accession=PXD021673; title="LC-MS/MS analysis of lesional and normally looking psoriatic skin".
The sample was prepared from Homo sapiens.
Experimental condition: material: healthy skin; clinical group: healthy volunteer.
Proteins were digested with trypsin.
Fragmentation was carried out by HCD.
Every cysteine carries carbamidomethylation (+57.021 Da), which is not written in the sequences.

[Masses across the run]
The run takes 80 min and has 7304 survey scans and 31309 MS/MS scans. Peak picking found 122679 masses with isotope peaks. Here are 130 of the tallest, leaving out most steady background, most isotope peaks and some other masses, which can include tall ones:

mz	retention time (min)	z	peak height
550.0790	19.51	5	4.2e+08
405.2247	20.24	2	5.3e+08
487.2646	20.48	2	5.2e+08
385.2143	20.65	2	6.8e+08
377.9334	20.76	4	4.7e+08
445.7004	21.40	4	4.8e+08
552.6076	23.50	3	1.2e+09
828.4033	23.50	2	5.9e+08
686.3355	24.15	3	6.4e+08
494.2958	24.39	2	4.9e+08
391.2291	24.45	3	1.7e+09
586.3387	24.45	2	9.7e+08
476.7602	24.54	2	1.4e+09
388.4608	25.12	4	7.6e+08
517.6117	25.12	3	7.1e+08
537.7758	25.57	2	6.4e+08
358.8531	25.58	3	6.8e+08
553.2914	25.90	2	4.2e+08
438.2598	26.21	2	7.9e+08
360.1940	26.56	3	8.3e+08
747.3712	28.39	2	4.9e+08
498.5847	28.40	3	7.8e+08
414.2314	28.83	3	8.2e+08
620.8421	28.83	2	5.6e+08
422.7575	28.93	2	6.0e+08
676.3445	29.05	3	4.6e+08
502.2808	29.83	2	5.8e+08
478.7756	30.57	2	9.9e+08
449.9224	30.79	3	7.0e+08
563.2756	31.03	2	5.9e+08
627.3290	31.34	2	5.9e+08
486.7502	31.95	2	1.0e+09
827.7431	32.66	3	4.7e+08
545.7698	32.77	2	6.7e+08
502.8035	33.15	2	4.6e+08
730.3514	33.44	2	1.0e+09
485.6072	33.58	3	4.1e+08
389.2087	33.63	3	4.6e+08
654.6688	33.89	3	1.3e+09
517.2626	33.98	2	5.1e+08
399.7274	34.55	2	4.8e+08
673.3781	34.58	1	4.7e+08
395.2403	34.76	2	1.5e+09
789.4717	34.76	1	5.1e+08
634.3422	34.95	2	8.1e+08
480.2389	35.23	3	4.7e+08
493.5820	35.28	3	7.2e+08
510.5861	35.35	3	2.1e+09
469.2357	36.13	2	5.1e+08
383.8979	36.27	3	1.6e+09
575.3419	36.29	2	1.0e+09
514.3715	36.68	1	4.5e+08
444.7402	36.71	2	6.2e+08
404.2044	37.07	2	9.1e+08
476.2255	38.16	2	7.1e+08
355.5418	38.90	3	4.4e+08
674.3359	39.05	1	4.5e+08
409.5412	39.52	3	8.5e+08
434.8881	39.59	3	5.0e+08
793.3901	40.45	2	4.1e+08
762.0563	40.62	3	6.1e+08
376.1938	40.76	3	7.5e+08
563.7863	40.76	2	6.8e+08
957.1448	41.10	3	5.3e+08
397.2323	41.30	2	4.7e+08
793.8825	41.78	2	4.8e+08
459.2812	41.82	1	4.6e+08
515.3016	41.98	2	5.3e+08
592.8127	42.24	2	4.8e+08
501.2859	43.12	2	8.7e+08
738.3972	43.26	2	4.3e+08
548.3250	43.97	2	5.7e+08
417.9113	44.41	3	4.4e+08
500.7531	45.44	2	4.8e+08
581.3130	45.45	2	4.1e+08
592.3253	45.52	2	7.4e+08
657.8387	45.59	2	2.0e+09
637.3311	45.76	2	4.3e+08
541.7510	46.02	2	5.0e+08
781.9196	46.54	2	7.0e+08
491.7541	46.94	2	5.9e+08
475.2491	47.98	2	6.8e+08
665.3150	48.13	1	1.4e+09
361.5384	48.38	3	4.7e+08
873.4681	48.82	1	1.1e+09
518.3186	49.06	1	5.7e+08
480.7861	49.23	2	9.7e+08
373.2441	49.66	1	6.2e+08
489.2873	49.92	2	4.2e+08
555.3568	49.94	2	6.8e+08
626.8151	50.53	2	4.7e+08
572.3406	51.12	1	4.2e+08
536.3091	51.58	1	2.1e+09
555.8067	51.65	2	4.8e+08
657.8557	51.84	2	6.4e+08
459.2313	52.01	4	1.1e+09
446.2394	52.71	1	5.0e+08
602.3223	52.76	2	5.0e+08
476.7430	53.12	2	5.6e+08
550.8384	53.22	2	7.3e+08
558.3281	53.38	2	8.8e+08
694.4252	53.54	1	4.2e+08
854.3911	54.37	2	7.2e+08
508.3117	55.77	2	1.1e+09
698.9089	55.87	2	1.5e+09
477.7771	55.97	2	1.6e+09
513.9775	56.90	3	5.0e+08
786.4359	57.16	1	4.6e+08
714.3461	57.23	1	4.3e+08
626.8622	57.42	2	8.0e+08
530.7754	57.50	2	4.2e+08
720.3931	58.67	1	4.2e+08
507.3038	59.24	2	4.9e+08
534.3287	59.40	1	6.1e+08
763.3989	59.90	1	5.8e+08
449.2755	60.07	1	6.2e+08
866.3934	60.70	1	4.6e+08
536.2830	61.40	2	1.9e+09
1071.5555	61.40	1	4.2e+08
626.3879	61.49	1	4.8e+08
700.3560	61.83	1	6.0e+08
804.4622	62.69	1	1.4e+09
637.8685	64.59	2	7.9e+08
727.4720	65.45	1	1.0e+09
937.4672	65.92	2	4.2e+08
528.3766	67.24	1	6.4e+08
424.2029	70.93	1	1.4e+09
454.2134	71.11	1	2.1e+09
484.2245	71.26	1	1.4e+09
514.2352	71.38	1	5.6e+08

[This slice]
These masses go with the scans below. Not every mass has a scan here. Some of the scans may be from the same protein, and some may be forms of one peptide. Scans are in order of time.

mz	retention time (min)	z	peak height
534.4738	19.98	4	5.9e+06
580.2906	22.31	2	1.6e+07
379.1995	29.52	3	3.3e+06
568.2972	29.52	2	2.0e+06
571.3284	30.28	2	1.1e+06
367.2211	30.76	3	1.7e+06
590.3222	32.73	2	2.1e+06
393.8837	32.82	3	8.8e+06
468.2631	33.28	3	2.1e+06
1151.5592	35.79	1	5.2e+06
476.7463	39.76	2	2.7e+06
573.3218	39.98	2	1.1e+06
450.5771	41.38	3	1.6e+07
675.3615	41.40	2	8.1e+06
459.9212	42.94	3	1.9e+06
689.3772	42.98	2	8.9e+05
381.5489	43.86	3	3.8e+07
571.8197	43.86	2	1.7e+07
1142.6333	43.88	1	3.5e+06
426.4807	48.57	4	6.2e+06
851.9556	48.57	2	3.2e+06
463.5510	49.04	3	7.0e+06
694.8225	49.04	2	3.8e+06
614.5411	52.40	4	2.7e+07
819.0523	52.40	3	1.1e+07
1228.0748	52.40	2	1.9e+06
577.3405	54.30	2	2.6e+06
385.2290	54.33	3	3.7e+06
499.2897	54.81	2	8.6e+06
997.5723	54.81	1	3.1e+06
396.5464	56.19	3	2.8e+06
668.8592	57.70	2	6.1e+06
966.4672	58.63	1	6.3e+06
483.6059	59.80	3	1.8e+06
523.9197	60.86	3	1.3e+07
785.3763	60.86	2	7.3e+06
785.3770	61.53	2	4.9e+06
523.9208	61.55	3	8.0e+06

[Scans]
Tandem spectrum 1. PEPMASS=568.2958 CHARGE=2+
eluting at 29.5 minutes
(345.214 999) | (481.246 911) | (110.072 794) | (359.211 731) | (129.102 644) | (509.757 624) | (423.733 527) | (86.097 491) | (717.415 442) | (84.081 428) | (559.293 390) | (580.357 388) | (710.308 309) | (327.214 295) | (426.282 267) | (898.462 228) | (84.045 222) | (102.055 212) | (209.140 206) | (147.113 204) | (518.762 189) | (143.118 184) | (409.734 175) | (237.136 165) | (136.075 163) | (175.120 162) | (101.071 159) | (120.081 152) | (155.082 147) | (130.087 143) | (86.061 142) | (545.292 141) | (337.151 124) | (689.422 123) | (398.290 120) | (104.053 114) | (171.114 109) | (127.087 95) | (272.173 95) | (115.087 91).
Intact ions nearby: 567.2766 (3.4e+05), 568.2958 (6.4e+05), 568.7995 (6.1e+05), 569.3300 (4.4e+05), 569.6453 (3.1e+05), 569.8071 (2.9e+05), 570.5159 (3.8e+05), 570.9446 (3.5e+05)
Suggested sequence: AVRVPGHEDGV
Confidence in the match: 99%
Labelled peaks: 481.25 (b9^2); 110.07 (imm(H)); 359.21 (b7^2); 509.76 (b10^2); 423.73 (b8^2); 717.42 (b7); 559.29 (p-18^2); 580.36 (b6); 710.31 (y7); 327.21 (b3); 426.28 (b4); 84.05 (imm(E-18)); 102.06 (imm(E)); 143.12 (a2); 155.08 (internal-PG); 689.42 (a7); 398.29 (a4); 171.11 (b2); 127.09 (internal-PG-28)

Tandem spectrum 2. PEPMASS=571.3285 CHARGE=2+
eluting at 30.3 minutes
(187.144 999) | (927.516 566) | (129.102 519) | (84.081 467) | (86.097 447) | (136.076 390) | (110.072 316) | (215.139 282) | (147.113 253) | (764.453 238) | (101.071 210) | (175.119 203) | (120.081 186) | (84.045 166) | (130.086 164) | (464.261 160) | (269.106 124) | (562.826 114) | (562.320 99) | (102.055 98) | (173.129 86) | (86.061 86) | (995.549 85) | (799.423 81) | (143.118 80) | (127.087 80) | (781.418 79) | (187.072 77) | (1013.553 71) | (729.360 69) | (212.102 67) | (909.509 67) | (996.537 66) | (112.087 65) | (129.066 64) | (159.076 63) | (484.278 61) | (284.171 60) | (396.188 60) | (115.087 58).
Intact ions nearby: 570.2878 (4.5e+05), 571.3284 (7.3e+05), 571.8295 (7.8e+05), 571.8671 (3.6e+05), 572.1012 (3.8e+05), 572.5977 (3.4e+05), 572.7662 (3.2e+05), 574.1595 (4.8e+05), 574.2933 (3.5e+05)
Suggested sequence: TLYGLRGPHK
Confidence in the match: 75%
Labelled peaks: 187.14 (a2); 927.52 (y8); 129.10 (y1-18); 84.08 (imm(K-17)); 86.10 (imm(L/I)); 136.08 (imm(Y)); 110.07 (imm(H)); 215.14 (b2); 147.11 (y1); 764.45 (y7); 130.09 (y1-17); 464.26 (y8^2); 562.83 (p-18^2 iso1); 562.32 (p-18^2); 995.55 (b9); 112.09 (imm(R-17)); 284.17 (y2)

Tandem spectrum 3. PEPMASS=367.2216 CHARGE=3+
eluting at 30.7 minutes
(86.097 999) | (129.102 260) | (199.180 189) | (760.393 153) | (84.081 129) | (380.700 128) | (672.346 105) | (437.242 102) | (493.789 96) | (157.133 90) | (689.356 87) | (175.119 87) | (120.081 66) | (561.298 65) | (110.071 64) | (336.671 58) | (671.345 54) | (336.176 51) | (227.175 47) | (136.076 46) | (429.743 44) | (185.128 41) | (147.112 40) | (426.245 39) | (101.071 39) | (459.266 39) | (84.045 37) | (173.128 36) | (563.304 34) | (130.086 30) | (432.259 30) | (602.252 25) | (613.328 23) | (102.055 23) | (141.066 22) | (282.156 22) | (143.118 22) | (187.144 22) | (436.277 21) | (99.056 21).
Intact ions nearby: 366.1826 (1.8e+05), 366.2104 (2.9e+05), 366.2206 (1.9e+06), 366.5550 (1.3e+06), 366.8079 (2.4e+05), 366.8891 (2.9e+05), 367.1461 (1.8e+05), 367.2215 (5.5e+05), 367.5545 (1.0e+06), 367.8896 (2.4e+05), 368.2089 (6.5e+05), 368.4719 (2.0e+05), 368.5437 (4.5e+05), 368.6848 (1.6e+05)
Suggested sequence: LLIAQEKER
Confidence in the match: 99%
Labelled peaks: 86.10 (imm(L/I)); 199.18 (a2); 760.39 (y6); 84.08 (imm(K-17)); 380.70 (y6^2); 437.24 (y7^2); 493.79 (y8^2); 157.13 (internal-IA-28); 689.36 (y5); 175.12 (y1); 561.30 (y4); 336.67 (y5-17^2); 671.35 (y5-18); 336.18 (y5-18^2); 227.18 (b2); 185.13 (internal-IA); 101.07 (imm(Q)); 84.05 (imm(E-18)); 432.26 (y3); 102.06 (imm(E))

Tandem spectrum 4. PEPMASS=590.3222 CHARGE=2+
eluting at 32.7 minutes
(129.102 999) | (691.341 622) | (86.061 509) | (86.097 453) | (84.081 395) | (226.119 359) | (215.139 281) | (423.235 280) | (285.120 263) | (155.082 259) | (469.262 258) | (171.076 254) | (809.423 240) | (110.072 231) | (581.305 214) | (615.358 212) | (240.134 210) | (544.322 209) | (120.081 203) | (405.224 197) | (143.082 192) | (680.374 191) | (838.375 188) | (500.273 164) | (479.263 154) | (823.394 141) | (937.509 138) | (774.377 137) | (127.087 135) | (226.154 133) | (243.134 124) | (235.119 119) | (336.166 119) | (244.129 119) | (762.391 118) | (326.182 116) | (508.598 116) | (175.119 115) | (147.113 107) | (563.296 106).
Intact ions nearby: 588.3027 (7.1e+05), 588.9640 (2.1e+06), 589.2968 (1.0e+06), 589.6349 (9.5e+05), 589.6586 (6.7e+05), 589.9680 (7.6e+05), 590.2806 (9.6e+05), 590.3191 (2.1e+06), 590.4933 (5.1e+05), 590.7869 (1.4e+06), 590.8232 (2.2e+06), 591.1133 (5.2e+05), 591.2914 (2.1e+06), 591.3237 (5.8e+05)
Suggested sequence: LEKEVGTPHGI
Confidence in the match: 99%
Labelled peaks: 86.10 (imm(L/I)); 84.08 (imm(K-17)); 215.14 (a2); 423.24 (y4); 469.26 (y9^2); 809.42 (y8); 110.07 (imm(H)); 581.31 (y6); 405.22 (y4-18); 680.37 (y7); 500.27 (b4); 937.51 (y9); 243.13 (b2); 336.17 (internal-TPH); 326.18 (y3); 563.30 (y6-18)

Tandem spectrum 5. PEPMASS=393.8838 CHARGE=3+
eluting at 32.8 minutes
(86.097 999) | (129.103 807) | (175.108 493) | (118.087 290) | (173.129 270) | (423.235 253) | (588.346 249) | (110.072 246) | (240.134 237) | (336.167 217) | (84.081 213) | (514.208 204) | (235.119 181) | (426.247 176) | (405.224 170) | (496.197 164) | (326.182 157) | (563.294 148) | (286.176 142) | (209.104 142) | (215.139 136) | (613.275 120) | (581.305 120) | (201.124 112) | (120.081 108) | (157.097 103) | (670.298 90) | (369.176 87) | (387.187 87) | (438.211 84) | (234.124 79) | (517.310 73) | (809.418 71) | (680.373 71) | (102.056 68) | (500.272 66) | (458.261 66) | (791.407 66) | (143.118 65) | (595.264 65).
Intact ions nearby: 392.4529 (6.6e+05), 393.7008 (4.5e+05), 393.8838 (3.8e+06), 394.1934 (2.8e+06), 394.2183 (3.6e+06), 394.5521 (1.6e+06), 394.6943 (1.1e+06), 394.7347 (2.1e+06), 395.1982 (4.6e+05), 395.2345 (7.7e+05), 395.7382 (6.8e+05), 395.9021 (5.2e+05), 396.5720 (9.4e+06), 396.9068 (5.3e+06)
The same neutral mass as scan 4, in a different charge state and at about the same time. The peaks in common include scan 4's b4, y3, y4, y6, y7 and y8.
Suggested sequence: LEKEVGTPHGI
Confidence in the match: 99%
Labelled peaks: 86.10 (imm(L/I)); 423.24 (y4); 110.07 (imm(H)); 336.17 (internal-TPH); 84.08 (imm(K-17)); 405.22 (y4-18); 326.18 (y3); 563.29 (y6-18); 215.14 (a2); 581.31 (y6); 369.18 (internal-EKE-18); 387.19 (internal-EKE); 809.42 (y8); 680.37 (y7); 102.06 (imm(E)); 500.27 (b4); 791.41 (y8-18)

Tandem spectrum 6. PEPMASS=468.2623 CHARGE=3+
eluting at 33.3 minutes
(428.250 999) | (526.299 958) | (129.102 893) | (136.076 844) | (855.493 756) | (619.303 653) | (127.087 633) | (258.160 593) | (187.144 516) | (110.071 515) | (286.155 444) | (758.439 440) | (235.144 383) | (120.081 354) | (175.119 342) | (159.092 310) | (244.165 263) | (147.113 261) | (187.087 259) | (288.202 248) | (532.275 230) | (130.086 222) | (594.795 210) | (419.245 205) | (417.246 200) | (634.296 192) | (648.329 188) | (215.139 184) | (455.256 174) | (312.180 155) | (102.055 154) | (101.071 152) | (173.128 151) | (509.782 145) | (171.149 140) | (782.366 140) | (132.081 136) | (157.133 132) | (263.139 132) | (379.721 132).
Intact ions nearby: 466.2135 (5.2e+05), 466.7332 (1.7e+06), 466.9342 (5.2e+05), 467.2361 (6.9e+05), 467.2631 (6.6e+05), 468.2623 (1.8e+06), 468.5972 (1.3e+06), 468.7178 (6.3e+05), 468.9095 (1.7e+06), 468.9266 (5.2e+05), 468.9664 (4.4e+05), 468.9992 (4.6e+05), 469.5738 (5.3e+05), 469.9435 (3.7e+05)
Suggested sequence: VWVYPPEKKEK
Confidence in the match: 99%
Labelled peaks: 428.25 (y7^2); 129.10 (y1-18); 136.08 (imm(Y)); 855.49 (y7); 258.16 (a2); 286.16 (b2); 758.44 (y6); 159.09 (imm(W)); 147.11 (y1); 130.09 (y1-17); 419.25 (y7-18^2); 102.06 (imm(E)); 509.78 (y8^2); 379.72 (y6^2)

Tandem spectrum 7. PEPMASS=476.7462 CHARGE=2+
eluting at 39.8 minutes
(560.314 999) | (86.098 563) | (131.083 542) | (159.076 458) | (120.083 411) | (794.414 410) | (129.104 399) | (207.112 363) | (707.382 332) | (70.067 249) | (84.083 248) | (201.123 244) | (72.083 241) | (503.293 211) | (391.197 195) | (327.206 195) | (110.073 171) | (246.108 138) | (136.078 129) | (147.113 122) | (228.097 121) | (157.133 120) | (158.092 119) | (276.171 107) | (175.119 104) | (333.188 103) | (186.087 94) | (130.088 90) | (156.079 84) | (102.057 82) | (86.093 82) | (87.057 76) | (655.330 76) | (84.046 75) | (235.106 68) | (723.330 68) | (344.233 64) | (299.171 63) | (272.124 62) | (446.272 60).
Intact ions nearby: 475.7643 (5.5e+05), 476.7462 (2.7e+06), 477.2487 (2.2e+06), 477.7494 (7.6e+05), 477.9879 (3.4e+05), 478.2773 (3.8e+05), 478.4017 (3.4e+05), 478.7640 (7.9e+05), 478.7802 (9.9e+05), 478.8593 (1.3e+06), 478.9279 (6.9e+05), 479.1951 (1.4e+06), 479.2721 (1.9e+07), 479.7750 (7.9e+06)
Suggested sequence: SASFGGLASR
Confidence in the match: 99%
Labelled peaks: 560.31 (y6); 86.10 (imm(L/I)); 131.08 (a2); 159.08 (b2); 120.08 (imm(F)); 794.41 (y8); 207.11 (internal-SF-28); 707.38 (y7); 503.29 (y5); 246.11 (b3); 228.10 (b3-18); 158.09 (y1-17); 175.12 (y1); 333.19 (y3); 235.11 (internal-SF); 299.17 (internal-GGLA); 446.27 (y4)

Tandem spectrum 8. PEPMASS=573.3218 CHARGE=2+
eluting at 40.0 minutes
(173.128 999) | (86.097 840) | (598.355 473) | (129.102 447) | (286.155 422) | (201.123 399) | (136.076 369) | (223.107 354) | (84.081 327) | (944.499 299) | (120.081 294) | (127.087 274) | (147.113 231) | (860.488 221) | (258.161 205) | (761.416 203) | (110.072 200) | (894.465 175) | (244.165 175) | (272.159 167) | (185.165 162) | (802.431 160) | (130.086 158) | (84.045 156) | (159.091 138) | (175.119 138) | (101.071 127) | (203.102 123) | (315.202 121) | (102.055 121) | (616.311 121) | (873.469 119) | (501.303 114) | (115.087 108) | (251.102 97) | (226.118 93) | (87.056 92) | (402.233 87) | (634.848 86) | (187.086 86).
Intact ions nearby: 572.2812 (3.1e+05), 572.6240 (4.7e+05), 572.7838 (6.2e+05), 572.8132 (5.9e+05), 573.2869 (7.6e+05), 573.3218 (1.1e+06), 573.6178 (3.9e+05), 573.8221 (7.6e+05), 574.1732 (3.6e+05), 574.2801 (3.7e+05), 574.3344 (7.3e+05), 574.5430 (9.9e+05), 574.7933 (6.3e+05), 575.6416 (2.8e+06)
Relative to scan 6, this peptide measures about 257.14 Da lighter. Recurring here: scan 6's b2 and y1. Shifted by that mass: scan 6's y6 to 501.30 (y4 here), y7 to 598.36 (y5 here).
Suggested sequence: VWVYPPEKK
Confidence in the match: 99%
Labelled peaks: 598.36 (y5); 129.10 (y1-18); 286.16 (b2); 136.08 (imm(Y)); 84.08 (imm(K-17)); 147.11 (y1); 860.49 (y7); 258.16 (a2); 761.42 (y6); 130.09 (y1-17); 84.05 (imm(E-18)); 159.09 (imm(W)); 102.06 (imm(E)); 501.30 (y4)

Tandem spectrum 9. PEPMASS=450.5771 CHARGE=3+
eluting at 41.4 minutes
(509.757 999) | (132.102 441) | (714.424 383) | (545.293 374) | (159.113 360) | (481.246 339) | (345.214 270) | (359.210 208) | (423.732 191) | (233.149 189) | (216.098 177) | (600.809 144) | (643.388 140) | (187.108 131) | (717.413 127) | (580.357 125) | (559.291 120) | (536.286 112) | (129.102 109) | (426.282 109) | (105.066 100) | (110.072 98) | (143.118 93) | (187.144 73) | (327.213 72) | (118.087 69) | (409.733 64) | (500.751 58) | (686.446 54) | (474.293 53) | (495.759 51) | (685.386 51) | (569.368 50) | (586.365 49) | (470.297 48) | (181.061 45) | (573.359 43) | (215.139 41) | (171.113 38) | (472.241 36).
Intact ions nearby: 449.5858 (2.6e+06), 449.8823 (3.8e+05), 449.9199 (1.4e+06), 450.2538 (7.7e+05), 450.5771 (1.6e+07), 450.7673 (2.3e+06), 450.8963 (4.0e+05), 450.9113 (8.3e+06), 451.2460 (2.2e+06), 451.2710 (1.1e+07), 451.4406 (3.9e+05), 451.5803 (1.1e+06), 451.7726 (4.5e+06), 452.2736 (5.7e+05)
Relative to scan 1, this peptide measures about 214.13 Da heavier. The peaks in common include scan 1's b3, b4, b6, b7, b7^2, b8^2, b9^2 and b10^2.
Suggested sequence: AVRVPGHEDGVTI
Confidence in the match: 99%
Labelled peaks: 509.76 (b10^2); 132.10 (y1); 481.25 (b9^2); 359.21 (b7^2); 423.73 (b8^2); 233.15 (y2); 600.81 (b12-18^2); 717.41 (b7); 580.36 (b6); 559.29 (b11^2); 426.28 (b4); 110.07 (imm(H)); 143.12 (a2); 327.21 (b3); 500.75 (b10-18^2); 215.14 (y2-18); 171.11 (b2); 472.24 (b9-18^2)

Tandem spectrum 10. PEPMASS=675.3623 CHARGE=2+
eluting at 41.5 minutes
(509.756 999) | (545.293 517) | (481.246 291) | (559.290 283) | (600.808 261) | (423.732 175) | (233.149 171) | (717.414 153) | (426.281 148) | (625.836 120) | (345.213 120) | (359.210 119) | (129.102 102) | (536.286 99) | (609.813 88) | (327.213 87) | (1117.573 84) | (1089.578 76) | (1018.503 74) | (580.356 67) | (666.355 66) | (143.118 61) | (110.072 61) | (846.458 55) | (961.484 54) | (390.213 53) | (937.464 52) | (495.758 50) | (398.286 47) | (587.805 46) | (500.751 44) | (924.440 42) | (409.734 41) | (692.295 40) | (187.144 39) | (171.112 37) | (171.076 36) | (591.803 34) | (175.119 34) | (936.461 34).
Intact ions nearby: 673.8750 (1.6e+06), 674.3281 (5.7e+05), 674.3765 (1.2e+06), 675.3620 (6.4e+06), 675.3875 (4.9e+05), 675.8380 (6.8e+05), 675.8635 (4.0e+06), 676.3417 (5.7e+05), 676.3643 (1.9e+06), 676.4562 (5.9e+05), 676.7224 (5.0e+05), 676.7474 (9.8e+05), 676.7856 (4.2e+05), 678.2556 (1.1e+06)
The same neutral mass as scan 9, in a different charge state and at about the same time. Shared peaks include that scan's b6, b7, b7^2, b8^2, b9^2, b10^2, b11^2 and y2.
Suggested sequence: AVRVPGHEDGVTI
Confidence in the match: 99%
Labelled peaks: 509.76 (b10^2); 481.25 (b9^2); 559.29 (b11^2); 600.81 (b12-18^2); 423.73 (b8^2); 233.15 (y2); 717.41 (b7); 426.28 (b4); 359.21 (b7^2); 609.81 (b12^2); 327.21 (b3); 1117.57 (b11); 1089.58 (a11); 1018.50 (b10); 580.36 (b6); 666.36 (p-18^2); 143.12 (a2); 110.07 (imm(H)); 846.46 (b8); 961.48 (b9); 398.29 (a4); 500.75 (b10-18^2); 924.44 (y9); 171.11 (b2)

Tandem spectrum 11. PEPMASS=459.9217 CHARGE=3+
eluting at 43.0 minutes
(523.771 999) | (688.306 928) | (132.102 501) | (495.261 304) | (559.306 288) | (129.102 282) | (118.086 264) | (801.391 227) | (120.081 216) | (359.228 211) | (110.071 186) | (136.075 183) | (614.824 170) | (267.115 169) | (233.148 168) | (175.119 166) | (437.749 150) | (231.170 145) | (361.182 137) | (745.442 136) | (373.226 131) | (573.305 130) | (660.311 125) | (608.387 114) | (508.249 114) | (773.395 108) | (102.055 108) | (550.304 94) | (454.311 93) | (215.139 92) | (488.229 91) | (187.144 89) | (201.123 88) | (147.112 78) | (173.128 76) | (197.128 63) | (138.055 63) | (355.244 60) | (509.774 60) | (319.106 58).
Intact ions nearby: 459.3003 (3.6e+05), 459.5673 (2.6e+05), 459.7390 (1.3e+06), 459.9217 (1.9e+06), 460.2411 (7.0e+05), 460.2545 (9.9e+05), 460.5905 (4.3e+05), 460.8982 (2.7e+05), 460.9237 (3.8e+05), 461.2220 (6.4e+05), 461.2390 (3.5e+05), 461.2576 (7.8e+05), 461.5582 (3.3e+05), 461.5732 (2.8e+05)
Suggested sequence: VVRVPGHEDGVTI
Confidence in the match: 99%
Labelled peaks: 523.77 (b10^2); 132.10 (y1); 495.26 (b9^2); 110.07 (imm(H)); 614.82 (b12-18^2); 233.15 (y2); 437.75 (b8^2); 745.44 (b7); 373.23 (b7^2); 573.31 (b11^2); 608.39 (b6); 102.06 (imm(E)); 454.31 (b4); 215.14 (y2-18); 201.12 (internal-VT); 173.13 (internal-VT-28); 197.13 (internal-VP); 355.24 (b3)

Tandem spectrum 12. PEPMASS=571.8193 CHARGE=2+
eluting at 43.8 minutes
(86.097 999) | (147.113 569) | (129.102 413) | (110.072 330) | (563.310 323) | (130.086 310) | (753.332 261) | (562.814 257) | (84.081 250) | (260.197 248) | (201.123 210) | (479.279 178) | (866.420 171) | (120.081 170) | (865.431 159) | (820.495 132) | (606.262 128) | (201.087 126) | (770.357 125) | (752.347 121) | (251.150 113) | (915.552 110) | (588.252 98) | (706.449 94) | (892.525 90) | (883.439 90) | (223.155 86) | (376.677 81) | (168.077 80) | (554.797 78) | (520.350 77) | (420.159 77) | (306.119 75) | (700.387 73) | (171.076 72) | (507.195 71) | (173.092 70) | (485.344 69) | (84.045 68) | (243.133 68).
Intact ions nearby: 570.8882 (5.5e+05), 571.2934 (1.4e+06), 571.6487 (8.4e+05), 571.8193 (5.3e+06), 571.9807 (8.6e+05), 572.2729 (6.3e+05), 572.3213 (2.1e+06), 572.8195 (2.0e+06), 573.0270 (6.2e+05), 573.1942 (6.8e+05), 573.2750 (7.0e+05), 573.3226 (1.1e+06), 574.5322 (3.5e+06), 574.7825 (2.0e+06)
Suggested sequence: QGHNSVFLIK
Confidence in the match: 99%
Labelled peaks: 86.10 (imm(L/I)); 147.11 (y1); 129.10 (y1-18); 110.07 (imm(H)); 563.31 (p-17^2); 130.09 (y1-17); 753.33 (b7-17); 562.81 (p-18^2); 84.08 (imm(K-17)); 260.20 (y2); 479.28 (y8^2); 866.42 (b8-17); 120.08 (imm(F)); 865.43 (b8-18); 820.50 (y7); 606.26 (b6-17); 770.36 (b7); 752.35 (b7-18); 706.45 (y6); 883.44 (b8); 376.68 (b7-18^2); 168.08 (b2-18); 520.35 (y4); 420.16 (b4-17); 306.12 (b3-17); 507.20 (b5-17); 84.05 (imm(Q-17))

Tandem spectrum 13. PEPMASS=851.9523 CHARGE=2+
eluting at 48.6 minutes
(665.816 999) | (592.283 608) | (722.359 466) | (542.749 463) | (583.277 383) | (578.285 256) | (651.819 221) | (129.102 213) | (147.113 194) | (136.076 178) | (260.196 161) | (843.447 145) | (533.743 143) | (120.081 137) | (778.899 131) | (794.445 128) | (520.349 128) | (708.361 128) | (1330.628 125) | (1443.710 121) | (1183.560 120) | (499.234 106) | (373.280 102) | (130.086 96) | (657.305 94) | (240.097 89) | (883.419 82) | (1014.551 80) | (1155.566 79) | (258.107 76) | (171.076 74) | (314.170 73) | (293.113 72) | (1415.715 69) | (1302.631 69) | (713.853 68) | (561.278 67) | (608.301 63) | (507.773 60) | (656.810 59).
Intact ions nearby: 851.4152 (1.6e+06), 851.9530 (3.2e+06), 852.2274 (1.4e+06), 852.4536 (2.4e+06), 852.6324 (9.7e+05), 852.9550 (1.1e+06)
Compared with scan 12, the neutral mass is about 560.27 Da heavier. Recurring here: scan 12's y1, y2 and y4. Moved by the same mass: scan 12's b7 to 1330.63 (b12 here), b8 to 1443.71 (b13 here).
Suggested sequence: DAAFRQGHNSVFLIK
Confidence in the match: 99%
Labelled peaks: 665.82 (b12^2); 592.28 (b11^2); 722.36 (b13^2); 542.75 (b10^2); 583.28 (b11-18^2); 129.10 (y1-18); 147.11 (y1); 260.20 (y2); 843.45 (p-17^2); 533.74 (b10-18^2); 120.08 (imm(F)); 778.90 (b14^2); 794.45 (y14^2); 520.35 (y4); 1330.63 (b12); 1443.71 (b13); 1183.56 (b11); 499.23 (b9^2); 373.28 (y3); 130.09 (y1-17); 657.31 (b12-17^2); 240.10 (b3-18); 883.42 (b8); 1155.57 (a11); 258.11 (b3); 1415.72 (a13); 1302.63 (a12); 561.28 (b5); 656.81 (b12-18^2)

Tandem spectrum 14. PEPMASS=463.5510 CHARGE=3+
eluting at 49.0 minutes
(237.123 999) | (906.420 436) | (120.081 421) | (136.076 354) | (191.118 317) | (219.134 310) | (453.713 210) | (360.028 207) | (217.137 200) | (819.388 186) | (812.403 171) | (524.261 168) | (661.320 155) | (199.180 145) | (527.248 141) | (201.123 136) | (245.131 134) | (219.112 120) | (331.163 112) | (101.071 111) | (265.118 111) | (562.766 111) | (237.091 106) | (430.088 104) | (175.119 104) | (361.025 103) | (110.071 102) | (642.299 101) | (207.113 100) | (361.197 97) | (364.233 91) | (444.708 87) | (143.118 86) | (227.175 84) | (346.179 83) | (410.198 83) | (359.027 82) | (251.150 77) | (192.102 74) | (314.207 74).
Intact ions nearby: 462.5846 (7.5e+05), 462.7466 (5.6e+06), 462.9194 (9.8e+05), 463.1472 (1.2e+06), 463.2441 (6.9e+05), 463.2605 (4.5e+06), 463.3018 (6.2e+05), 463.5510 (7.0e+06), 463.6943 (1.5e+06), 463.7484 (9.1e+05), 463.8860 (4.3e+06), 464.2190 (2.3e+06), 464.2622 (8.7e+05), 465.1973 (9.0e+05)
Suggested sequence: TYAFSGTHYWR
Confidence in the match: 99%
Labelled peaks: 237.12 (a2); 906.42 (y7); 120.08 (imm(F)); 136.08 (imm(Y)); 191.12 (internal-AF-28); 453.71 (y7^2); 819.39 (y6); 524.26 (y3); 661.32 (y4); 527.25 (y8^2); 219.11 (internal-AF); 331.16 (y4^2); 265.12 (b2); 562.77 (y9^2); 175.12 (y1); 110.07 (imm(H)); 361.20 (y2); 444.71 (y7-18^2); 410.20 (y6^2)

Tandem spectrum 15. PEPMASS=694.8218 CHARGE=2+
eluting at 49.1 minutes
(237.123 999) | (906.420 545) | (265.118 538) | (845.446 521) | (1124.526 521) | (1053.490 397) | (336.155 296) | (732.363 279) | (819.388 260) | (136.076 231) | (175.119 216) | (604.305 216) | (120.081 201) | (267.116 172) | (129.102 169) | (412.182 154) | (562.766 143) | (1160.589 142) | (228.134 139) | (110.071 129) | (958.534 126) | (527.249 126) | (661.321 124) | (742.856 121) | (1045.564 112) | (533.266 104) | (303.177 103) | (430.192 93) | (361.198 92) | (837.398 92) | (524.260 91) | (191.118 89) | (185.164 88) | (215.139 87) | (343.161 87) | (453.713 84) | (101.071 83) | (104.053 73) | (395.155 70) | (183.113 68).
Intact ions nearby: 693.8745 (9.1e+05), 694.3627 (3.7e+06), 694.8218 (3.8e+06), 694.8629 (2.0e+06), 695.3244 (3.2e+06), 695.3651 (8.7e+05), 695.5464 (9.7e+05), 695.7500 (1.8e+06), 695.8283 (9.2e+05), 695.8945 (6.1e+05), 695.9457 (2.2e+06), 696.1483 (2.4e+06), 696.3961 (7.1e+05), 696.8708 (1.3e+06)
The same neutral mass as scan 14, at another charge and at about the same time. The peaks in common include scan 14's y2, y3, y4, y6, y7, y7^2, y8^2 and y9^2.
Suggested sequence: TYAFSGTHYWR
Confidence in the match: 99%
Labelled peaks: 237.12 (a2); 906.42 (y7); 265.12 (b2); 1124.53 (y9); 1053.49 (y8); 336.16 (b3); 819.39 (y6); 136.08 (imm(Y)); 175.12 (y1); 120.08 (imm(F)); 562.77 (y9^2); 110.07 (imm(H)); 527.25 (y8^2); 661.32 (y4); 361.20 (y2); 524.26 (y3); 453.71 (y7^2)

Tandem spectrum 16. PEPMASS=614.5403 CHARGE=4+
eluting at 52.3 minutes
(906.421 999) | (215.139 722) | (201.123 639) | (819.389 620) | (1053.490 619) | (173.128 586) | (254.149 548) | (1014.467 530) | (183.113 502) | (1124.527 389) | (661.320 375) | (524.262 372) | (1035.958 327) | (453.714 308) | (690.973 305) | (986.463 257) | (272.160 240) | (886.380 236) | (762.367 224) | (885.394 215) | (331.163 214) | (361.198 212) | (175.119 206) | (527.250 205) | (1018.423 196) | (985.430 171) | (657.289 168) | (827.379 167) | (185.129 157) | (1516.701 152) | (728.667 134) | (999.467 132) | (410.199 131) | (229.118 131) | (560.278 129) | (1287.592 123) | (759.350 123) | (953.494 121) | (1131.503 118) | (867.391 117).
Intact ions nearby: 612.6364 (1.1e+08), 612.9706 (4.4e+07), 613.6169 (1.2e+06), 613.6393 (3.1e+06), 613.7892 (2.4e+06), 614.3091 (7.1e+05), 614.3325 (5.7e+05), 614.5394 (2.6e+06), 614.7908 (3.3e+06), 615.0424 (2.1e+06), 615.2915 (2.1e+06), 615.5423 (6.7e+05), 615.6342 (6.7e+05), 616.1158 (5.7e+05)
Compared with scan 14, this peptide measures about 1066.50 Da heavier. Recurring here: scan 14's y3, y4, y4^2, y6, y6^2, y7, y7^2 and y8^2.
Suggested sequence: LSALTSDNHGATYAFSGTHYWR
Confidence in the match: 99%
Labelled peaks: 906.42 (y7); 215.14 (internal-LT); 201.12 (b2); 819.39 (y6); 1053.49 (y8); 173.13 (a2); 254.15 (b3-18); 183.11 (b2-18); 1124.53 (y9); 661.32 (y4); 524.26 (y3); 1035.96 (y18^2); 453.71 (y7^2); 690.97 (y18^3); 272.16 (b3); 762.37 (y5); 331.16 (y4^2); 361.20 (y2); 175.12 (y1); 527.25 (y8^2); 985.43 (y17^2); 657.29 (y17^3); 827.38 (y14^2); 185.13 (internal-AL); 1516.70 (y13); 728.67 (y19^3); 410.20 (y6^2); 1287.59 (y10)

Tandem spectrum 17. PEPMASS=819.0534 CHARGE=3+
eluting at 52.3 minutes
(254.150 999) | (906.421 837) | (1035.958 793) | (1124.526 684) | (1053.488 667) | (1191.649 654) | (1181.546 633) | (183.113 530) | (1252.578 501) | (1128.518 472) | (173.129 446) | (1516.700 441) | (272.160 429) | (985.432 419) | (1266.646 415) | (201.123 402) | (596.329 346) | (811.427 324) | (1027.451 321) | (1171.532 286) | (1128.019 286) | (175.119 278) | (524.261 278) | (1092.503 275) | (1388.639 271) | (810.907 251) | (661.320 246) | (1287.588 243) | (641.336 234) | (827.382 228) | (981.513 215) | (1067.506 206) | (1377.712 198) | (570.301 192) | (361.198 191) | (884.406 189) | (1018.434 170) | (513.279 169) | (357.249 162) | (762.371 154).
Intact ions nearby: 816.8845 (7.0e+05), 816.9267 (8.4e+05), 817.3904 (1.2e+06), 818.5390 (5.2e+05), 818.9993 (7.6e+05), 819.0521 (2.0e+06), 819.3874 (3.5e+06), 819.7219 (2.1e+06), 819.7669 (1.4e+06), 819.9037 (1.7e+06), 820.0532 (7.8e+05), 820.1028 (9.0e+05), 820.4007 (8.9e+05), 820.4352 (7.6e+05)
Same neutral mass as scan 16, at another charge and at about the same time. The peaks in common include scan 16's y7, y8, y9, y10, y13, y14^2, y17^2 and y18^2.
Suggested sequence: LSALTSDNHGATYAFSGTHYWR
Confidence in the match: 99%
Labelled peaks: 254.15 (b3-18); 906.42 (y7); 1035.96 (y18^2); 1124.53 (y9); 1053.49 (y8); 183.11 (b2-18); 1128.52 (y20^2 iso1); 173.13 (a2); 1516.70 (y13); 272.16 (b3); 985.43 (y17^2); 201.12 (b2); 1027.45 (y18-17^2); 1171.53 (y21^2); 1128.02 (y20^2); 175.12 (y1); 524.26 (y3); 1092.50 (y19^2); 1388.64 (y11); 661.32 (y4); 1287.59 (y10); 827.38 (y14^2); 1067.51 (b11); 361.20 (y2); 884.41 (y15^2); 762.37 (y5)

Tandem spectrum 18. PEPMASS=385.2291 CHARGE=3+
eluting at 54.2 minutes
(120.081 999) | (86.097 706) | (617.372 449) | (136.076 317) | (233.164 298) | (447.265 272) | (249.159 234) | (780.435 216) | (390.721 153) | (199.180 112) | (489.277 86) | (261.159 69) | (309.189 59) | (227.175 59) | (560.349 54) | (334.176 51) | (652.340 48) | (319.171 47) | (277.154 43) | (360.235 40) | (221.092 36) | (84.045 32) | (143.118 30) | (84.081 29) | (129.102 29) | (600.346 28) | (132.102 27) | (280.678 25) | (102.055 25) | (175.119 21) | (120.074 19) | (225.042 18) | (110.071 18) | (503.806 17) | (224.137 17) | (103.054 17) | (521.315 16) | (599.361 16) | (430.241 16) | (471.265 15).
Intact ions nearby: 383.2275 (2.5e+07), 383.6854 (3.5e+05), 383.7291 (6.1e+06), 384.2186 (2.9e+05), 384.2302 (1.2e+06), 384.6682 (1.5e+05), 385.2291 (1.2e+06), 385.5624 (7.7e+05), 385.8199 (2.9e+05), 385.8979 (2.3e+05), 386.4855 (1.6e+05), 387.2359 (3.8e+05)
Suggested sequence: FLLYGLSGRK
Confidence in the match: 99%
Labelled peaks: 120.08 (imm(F)); 86.10 (imm(L/I)); 617.37 (y6); 136.08 (imm(Y)); 233.16 (a2); 447.27 (y4); 249.16 (internal-LY-28); 780.44 (y7); 390.72 (y7^2); 199.18 (internal-LL-28); 261.16 (b2); 309.19 (y6^2); 227.18 (internal-LL); 560.35 (y5); 334.18 (internal-LYG); 277.15 (internal-LY); 360.24 (y3); 221.09 (internal-YG); 84.08 (imm(K-17)); 129.10 (y1-18); 600.35 (y6-17); 280.68 (y5^2); 503.81 (y9^2); 224.14 (y4^2); 599.36 (y6-18); 430.24 (y4-17)

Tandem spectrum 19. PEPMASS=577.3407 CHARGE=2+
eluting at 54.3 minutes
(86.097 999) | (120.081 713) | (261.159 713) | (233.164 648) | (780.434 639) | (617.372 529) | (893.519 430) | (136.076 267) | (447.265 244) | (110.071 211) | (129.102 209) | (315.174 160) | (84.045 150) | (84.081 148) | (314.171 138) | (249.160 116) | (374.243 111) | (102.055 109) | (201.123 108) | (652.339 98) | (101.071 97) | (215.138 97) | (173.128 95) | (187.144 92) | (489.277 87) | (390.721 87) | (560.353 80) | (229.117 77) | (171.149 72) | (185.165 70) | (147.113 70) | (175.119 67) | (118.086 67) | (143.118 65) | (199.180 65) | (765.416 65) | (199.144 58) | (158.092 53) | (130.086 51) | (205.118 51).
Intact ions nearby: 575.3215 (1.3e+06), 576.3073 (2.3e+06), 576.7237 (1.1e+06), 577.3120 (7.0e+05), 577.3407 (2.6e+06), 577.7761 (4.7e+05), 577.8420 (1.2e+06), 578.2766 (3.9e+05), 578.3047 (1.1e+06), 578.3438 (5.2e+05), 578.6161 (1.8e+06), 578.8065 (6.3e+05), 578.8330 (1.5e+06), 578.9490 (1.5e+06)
The same neutral mass as scan 18, at another charge and at about the same time. Shared peaks include scan 18's b2, y4, y5, y6, y7 and y7^2.
Suggested sequence: FLLYGLSGRK
Confidence in the match: 99%
Labelled peaks: 86.10 (imm(L/I)); 120.08 (imm(F)); 261.16 (b2); 233.16 (a2); 780.43 (y7); 617.37 (y6); 893.52 (y8); 136.08 (imm(Y)); 447.27 (y4); 129.10 (y1-18); 84.08 (imm(K-17)); 374.24 (b3); 201.12 (internal-LS); 173.13 (internal-LS-28); 390.72 (y7^2); 560.35 (y5); 147.11 (y1); 130.09 (y1-17)

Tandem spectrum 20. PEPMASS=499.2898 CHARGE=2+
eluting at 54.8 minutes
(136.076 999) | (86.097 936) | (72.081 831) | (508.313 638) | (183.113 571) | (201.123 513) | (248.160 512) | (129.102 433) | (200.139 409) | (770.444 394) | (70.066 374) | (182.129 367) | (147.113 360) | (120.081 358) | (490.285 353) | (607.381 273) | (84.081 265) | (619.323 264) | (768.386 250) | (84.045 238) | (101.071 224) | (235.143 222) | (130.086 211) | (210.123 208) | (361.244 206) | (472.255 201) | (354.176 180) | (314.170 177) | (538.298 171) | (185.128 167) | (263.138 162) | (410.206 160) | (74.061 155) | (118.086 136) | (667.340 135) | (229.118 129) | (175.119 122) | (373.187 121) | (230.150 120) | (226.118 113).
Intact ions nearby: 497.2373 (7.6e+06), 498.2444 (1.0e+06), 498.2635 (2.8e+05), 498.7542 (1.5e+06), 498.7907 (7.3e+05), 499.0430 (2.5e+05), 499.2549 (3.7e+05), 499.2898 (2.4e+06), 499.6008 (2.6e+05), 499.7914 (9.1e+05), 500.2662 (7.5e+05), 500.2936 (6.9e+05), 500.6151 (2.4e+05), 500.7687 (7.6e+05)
Suggested sequence: QVYVFLTK
Confidence in the match: 99%
Labelled peaks: 136.08 (imm(Y)); 86.10 (imm(L/I)); 72.08 (imm(V)); 508.31 (y4); 248.16 (y2); 129.10 (y1-18); 200.14 (a2); 770.44 (y6); 147.11 (y1); 120.08 (imm(F)); 490.29 (p-18^2); 607.38 (y5); 84.08 (imm(K-17)); 619.32 (b5-18); 84.05 (imm(Q-17)); 101.07 (a1); 235.14 (internal-VY-28); 130.09 (y1-17); 210.12 (b2-18); 361.24 (y3); 472.26 (b4-18); 263.14 (internal-VY); 410.21 (internal-YVF); 74.06 (imm(T)); 373.19 (b3-18); 230.15 (y2-18)

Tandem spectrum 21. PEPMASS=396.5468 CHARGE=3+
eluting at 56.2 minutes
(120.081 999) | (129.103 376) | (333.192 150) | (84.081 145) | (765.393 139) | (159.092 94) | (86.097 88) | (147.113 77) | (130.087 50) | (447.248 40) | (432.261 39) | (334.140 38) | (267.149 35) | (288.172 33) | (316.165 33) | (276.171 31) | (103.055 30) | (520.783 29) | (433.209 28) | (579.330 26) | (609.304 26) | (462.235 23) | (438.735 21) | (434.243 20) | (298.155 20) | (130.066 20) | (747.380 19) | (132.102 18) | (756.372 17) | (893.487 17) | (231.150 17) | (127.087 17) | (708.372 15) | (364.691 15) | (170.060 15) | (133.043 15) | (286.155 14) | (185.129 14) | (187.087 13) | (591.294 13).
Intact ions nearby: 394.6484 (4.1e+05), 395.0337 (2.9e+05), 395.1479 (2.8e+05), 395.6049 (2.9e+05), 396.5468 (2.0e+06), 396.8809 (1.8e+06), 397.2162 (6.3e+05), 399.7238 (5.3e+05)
Suggested sequence: FFKGEFVWK
Confidence in the match: 99%
Labelled peaks: 120.08 (imm(F)); 129.10 (y1-18); 333.19 (y2); 84.08 (imm(K-17)); 765.39 (y6); 159.09 (imm(W)); 147.11 (y1); 130.09 (y1-17); 447.25 (y7^2); 432.26 (y3); 334.14 (internal-GEF); 267.15 (a2); 316.17 (y2-17); 276.17 (internal-FK); 520.78 (y8^2); 433.21 (internal-GEFV); 579.33 (y4); 609.30 (b5); 462.24 (internal-FKGE); 438.74 (y7-17^2); 747.38 (y6-18); 756.37 (b6); 893.49 (y7); 708.37 (y5); 286.16 (internal-VW); 591.29 (b5-18)

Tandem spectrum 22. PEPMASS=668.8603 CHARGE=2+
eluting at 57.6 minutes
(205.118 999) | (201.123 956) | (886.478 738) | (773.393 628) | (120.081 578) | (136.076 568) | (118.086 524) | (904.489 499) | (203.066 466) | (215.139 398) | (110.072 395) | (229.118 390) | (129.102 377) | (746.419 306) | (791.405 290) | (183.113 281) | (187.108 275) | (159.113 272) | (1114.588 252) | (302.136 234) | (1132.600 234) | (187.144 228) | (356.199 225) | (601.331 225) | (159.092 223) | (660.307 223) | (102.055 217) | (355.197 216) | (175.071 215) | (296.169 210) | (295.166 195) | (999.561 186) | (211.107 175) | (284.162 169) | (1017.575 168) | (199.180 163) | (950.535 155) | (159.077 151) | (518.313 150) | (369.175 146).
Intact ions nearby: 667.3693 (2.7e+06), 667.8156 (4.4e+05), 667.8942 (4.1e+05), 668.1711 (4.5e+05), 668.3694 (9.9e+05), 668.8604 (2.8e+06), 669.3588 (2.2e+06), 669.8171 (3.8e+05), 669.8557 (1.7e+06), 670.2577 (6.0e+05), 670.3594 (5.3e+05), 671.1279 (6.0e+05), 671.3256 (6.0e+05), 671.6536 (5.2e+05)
Suggested sequence: EVGTPHGIILDSV
Confidence in the match: 99%
Labelled peaks: 205.12 (y2); 201.12 (a2); 886.48 (b9-18); 773.39 (b8-18); 118.09 (y1); 904.49 (b9); 203.07 (internal-DS); 110.07 (imm(H)); 229.12 (b2); 791.41 (b8); 187.11 (y2-18); 1114.59 (b11-18); 302.14 (y3-18); 1132.60 (b11); 660.31 (b7-18); 102.06 (a1); 355.20 (internal-VGTP); 175.07 (internal-DS-28); 999.56 (b10-18); 211.11 (b2-18); 1017.58 (b10); 950.54 (y9); 159.08 (internal-GT); 369.18 (b4-18)

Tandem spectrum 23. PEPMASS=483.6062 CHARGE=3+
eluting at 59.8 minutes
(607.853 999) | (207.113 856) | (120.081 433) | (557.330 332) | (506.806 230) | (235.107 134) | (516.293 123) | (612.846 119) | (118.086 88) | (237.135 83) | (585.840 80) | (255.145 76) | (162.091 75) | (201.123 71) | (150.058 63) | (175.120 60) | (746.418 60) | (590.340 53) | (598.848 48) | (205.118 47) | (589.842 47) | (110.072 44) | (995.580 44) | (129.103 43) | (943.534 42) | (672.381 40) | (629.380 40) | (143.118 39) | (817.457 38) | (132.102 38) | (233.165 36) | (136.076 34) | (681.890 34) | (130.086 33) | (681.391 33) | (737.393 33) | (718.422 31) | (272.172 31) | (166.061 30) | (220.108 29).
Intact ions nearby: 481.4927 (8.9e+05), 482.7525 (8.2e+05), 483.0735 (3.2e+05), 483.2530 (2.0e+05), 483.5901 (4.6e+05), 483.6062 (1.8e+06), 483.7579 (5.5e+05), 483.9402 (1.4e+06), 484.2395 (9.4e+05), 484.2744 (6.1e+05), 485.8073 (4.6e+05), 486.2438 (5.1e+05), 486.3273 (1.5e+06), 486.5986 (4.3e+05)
Suggested sequence: SFTTGGLRIPFPR
Confidence in the match: 99%
Labelled peaks: 607.85 (y11^2); 207.11 (a2); 120.08 (imm(F)); 557.33 (y10^2); 506.81 (y9^2); 235.11 (b2); 516.29 (y4); 255.15 (y2-17); 175.12 (y1); 598.85 (y11-18^2); 995.58 (y9-17); 672.38 (y12-18^2); 629.38 (y5); 681.89 (y12^2 iso1); 681.39 (y12^2); 272.17 (y2)

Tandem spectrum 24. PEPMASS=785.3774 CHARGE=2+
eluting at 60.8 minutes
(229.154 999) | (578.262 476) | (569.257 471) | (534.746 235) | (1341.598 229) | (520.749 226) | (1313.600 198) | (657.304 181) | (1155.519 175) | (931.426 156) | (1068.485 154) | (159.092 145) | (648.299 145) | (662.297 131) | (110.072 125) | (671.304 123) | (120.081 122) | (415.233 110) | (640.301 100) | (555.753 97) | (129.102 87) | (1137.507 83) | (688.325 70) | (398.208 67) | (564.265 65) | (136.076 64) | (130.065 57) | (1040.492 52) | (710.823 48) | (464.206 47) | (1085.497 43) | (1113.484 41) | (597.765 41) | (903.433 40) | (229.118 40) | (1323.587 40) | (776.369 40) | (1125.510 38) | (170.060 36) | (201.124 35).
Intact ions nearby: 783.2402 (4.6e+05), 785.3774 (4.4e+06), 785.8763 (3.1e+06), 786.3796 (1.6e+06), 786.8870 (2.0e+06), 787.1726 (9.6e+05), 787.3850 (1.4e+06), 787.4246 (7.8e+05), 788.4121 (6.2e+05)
Suggested sequence: LDTSRDGWHSWPI
Confidence in the match: 99%
Labelled peaks: 229.15 (y2); 578.26 (b10^2); 569.26 (b10-18^2); 534.75 (b9^2); 1341.60 (b11); 1313.60 (a11); 1155.52 (b10); 931.43 (b8); 1068.49 (b9); 159.09 (imm(W)); 662.30 (b11-18^2); 110.07 (imm(H)); 671.30 (b11^2); 415.23 (y3); 1137.51 (b10-18); 688.33 (b6); 1040.49 (a9); 710.82 (b12-18^2); 903.43 (a8); 229.12 (b2); 1323.59 (b11-18); 776.37 (p-18^2); 201.12 (a2)

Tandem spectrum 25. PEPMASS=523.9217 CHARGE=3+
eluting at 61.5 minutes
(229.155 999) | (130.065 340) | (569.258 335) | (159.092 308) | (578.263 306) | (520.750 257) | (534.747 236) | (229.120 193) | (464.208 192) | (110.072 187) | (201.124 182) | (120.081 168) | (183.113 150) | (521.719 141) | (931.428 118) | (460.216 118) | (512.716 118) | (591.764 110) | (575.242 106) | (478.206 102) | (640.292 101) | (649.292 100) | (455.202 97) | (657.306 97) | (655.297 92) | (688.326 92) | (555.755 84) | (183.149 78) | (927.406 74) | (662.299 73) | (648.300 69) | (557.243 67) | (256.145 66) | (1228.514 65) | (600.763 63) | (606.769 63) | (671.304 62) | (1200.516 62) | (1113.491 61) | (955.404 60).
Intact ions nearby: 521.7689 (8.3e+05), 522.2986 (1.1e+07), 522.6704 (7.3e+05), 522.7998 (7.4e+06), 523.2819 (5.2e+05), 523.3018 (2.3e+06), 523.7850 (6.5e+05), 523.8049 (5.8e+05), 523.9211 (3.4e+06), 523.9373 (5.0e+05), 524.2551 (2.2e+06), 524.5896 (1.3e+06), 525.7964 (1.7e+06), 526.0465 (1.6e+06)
Same neutral mass as scan 24, in a different charge state. Shared peaks include scan 24's b2, b6, b8, b9^2, b10^2, b11^2 and y2.
Suggested sequence: LDTSRDGWHSWPI
Confidence in the match: 99%
Labelled peaks: 229.16 (y2); 569.26 (b10-18^2); 159.09 (imm(W)); 578.26 (b10^2); 534.75 (b9^2); 229.12 (b2); 110.07 (imm(H)); 201.12 (a2); 931.43 (b8); 460.22 (internal-DTSR); 688.33 (b6); 662.30 (b11-18^2); 671.30 (b11^2)

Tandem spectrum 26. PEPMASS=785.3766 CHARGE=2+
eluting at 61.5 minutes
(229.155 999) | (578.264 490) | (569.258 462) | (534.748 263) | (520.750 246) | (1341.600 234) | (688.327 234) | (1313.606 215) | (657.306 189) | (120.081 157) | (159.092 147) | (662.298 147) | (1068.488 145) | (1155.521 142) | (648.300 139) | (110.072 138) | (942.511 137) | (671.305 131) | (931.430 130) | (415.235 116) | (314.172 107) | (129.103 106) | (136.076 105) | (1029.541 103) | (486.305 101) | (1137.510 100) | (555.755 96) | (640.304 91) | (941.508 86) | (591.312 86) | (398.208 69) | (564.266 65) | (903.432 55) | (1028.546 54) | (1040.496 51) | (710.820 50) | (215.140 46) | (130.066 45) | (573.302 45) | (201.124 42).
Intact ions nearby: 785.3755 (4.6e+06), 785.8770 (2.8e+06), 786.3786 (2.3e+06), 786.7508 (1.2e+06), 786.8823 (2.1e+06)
Same precursor as scan 24. Recurring here: scan 24's b9, b9^2, b10, b10^2, b11, b11^2, y2 and y3.
Suggested sequence: LDTSRDGWHSWPI
Confidence in the match: 99%
Labelled peaks: 229.16 (y2); 578.26 (b10^2); 569.26 (b10-18^2); 534.75 (b9^2); 1341.60 (b11); 688.33 (b6); 1313.61 (a11); 159.09 (imm(W)); 662.30 (b11-18^2); 1068.49 (b9); 1155.52 (b10); 110.07 (imm(H)); 671.31 (b11^2); 931.43 (b8); 415.24 (y3); 1137.51 (b10-18); 903.43 (a8); 1040.50 (a9); 710.82 (b12-18^2); 573.30 (b5); 201.12 (a2)

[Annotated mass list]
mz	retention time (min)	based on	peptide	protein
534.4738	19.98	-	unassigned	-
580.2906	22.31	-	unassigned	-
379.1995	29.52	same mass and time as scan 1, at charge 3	AVRVPGHEDGV	TNXB
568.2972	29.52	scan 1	AVRVPGHEDGV	TNXB
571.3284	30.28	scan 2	TLYGLRGPHK (uncertain)	TNXB (or a close relative), if the peptide is right
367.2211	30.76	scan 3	LLIAQEKER	GSS
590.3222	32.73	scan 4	LEKEVGTPHGI	HPX
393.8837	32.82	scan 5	LEKEVGTPHGI	HPX
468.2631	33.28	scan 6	VWVYPPEKKEK	HPX
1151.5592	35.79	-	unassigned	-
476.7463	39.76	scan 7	SASFGGLASR	GSS
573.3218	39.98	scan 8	VWVYPPEKK	HPX
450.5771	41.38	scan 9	AVRVPGHEDGVTI	TNXB
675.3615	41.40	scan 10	AVRVPGHEDGVTI	TNXB
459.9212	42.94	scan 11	VVRVPGHEDGVTI	TNXB
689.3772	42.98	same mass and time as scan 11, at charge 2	VVRVPGHEDGVTI	TNXB
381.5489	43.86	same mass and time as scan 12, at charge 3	QGHNSVFLIK	HPX
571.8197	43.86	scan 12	QGHNSVFLIK	HPX
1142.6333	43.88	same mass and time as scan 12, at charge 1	QGHNSVFLIK	HPX
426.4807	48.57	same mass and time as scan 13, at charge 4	DAAFRQGHNSVFLIK	HPX
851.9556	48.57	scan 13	DAAFRQGHNSVFLIK	HPX
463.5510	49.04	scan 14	TYAFSGTHYWR	HPX
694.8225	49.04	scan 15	TYAFSGTHYWR	HPX
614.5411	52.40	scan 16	LSALTSDNHGATYAFSGTHYWR	HPX
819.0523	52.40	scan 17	LSALTSDNHGATYAFSGTHYWR	HPX
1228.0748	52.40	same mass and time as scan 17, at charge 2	LSALTSDNHGATYAFSGTHYWR	HPX
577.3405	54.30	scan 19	FLLYGLSGRK	TNXB
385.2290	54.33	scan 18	FLLYGLSGRK	TNXB
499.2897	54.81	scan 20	QVYVFLTK	HPX
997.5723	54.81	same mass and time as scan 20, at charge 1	QVYVFLTK	HPX
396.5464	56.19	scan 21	FFKGEFVWK	HPX
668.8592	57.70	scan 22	EVGTPHGIILDSV	HPX
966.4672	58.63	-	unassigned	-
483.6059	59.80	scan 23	SFTTGGLRIPFPR	TNXB
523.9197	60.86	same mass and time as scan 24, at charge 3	LDTSRDGWHSWPI	HPX
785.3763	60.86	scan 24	LDTSRDGWHSWPI	HPX
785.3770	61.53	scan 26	LDTSRDGWHSWPI	HPX
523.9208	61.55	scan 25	LDTSRDGWHSWPI	HPX

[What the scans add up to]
- Scans 1, 9, 10, 11, 18, 19 and 23: 5 peptides of Tenascin-X (TNXB, P22105). These scans cover residues 2237-2249, 2887-2899, 3421-3430 and 4016-4028 of its 4244 residues. Scan 2 may belong here too.
- Scans 3 and 7: 2 peptides of Glutathione synthetase (GSS, P48637). These scans cover residues 149-158 and 207-215 of its 474 residues.
- Scans 4, 5, 6, 8, 12, 13, 14, 15, 16, 17, 20, 21, 22, 24, 25 and 26: 11 peptides of Hemopexin (HPX, P02790). These scans cover residues 69-77, 98-112, 116-126, 263-297, 325-332 and 345-360 of its 462 residues.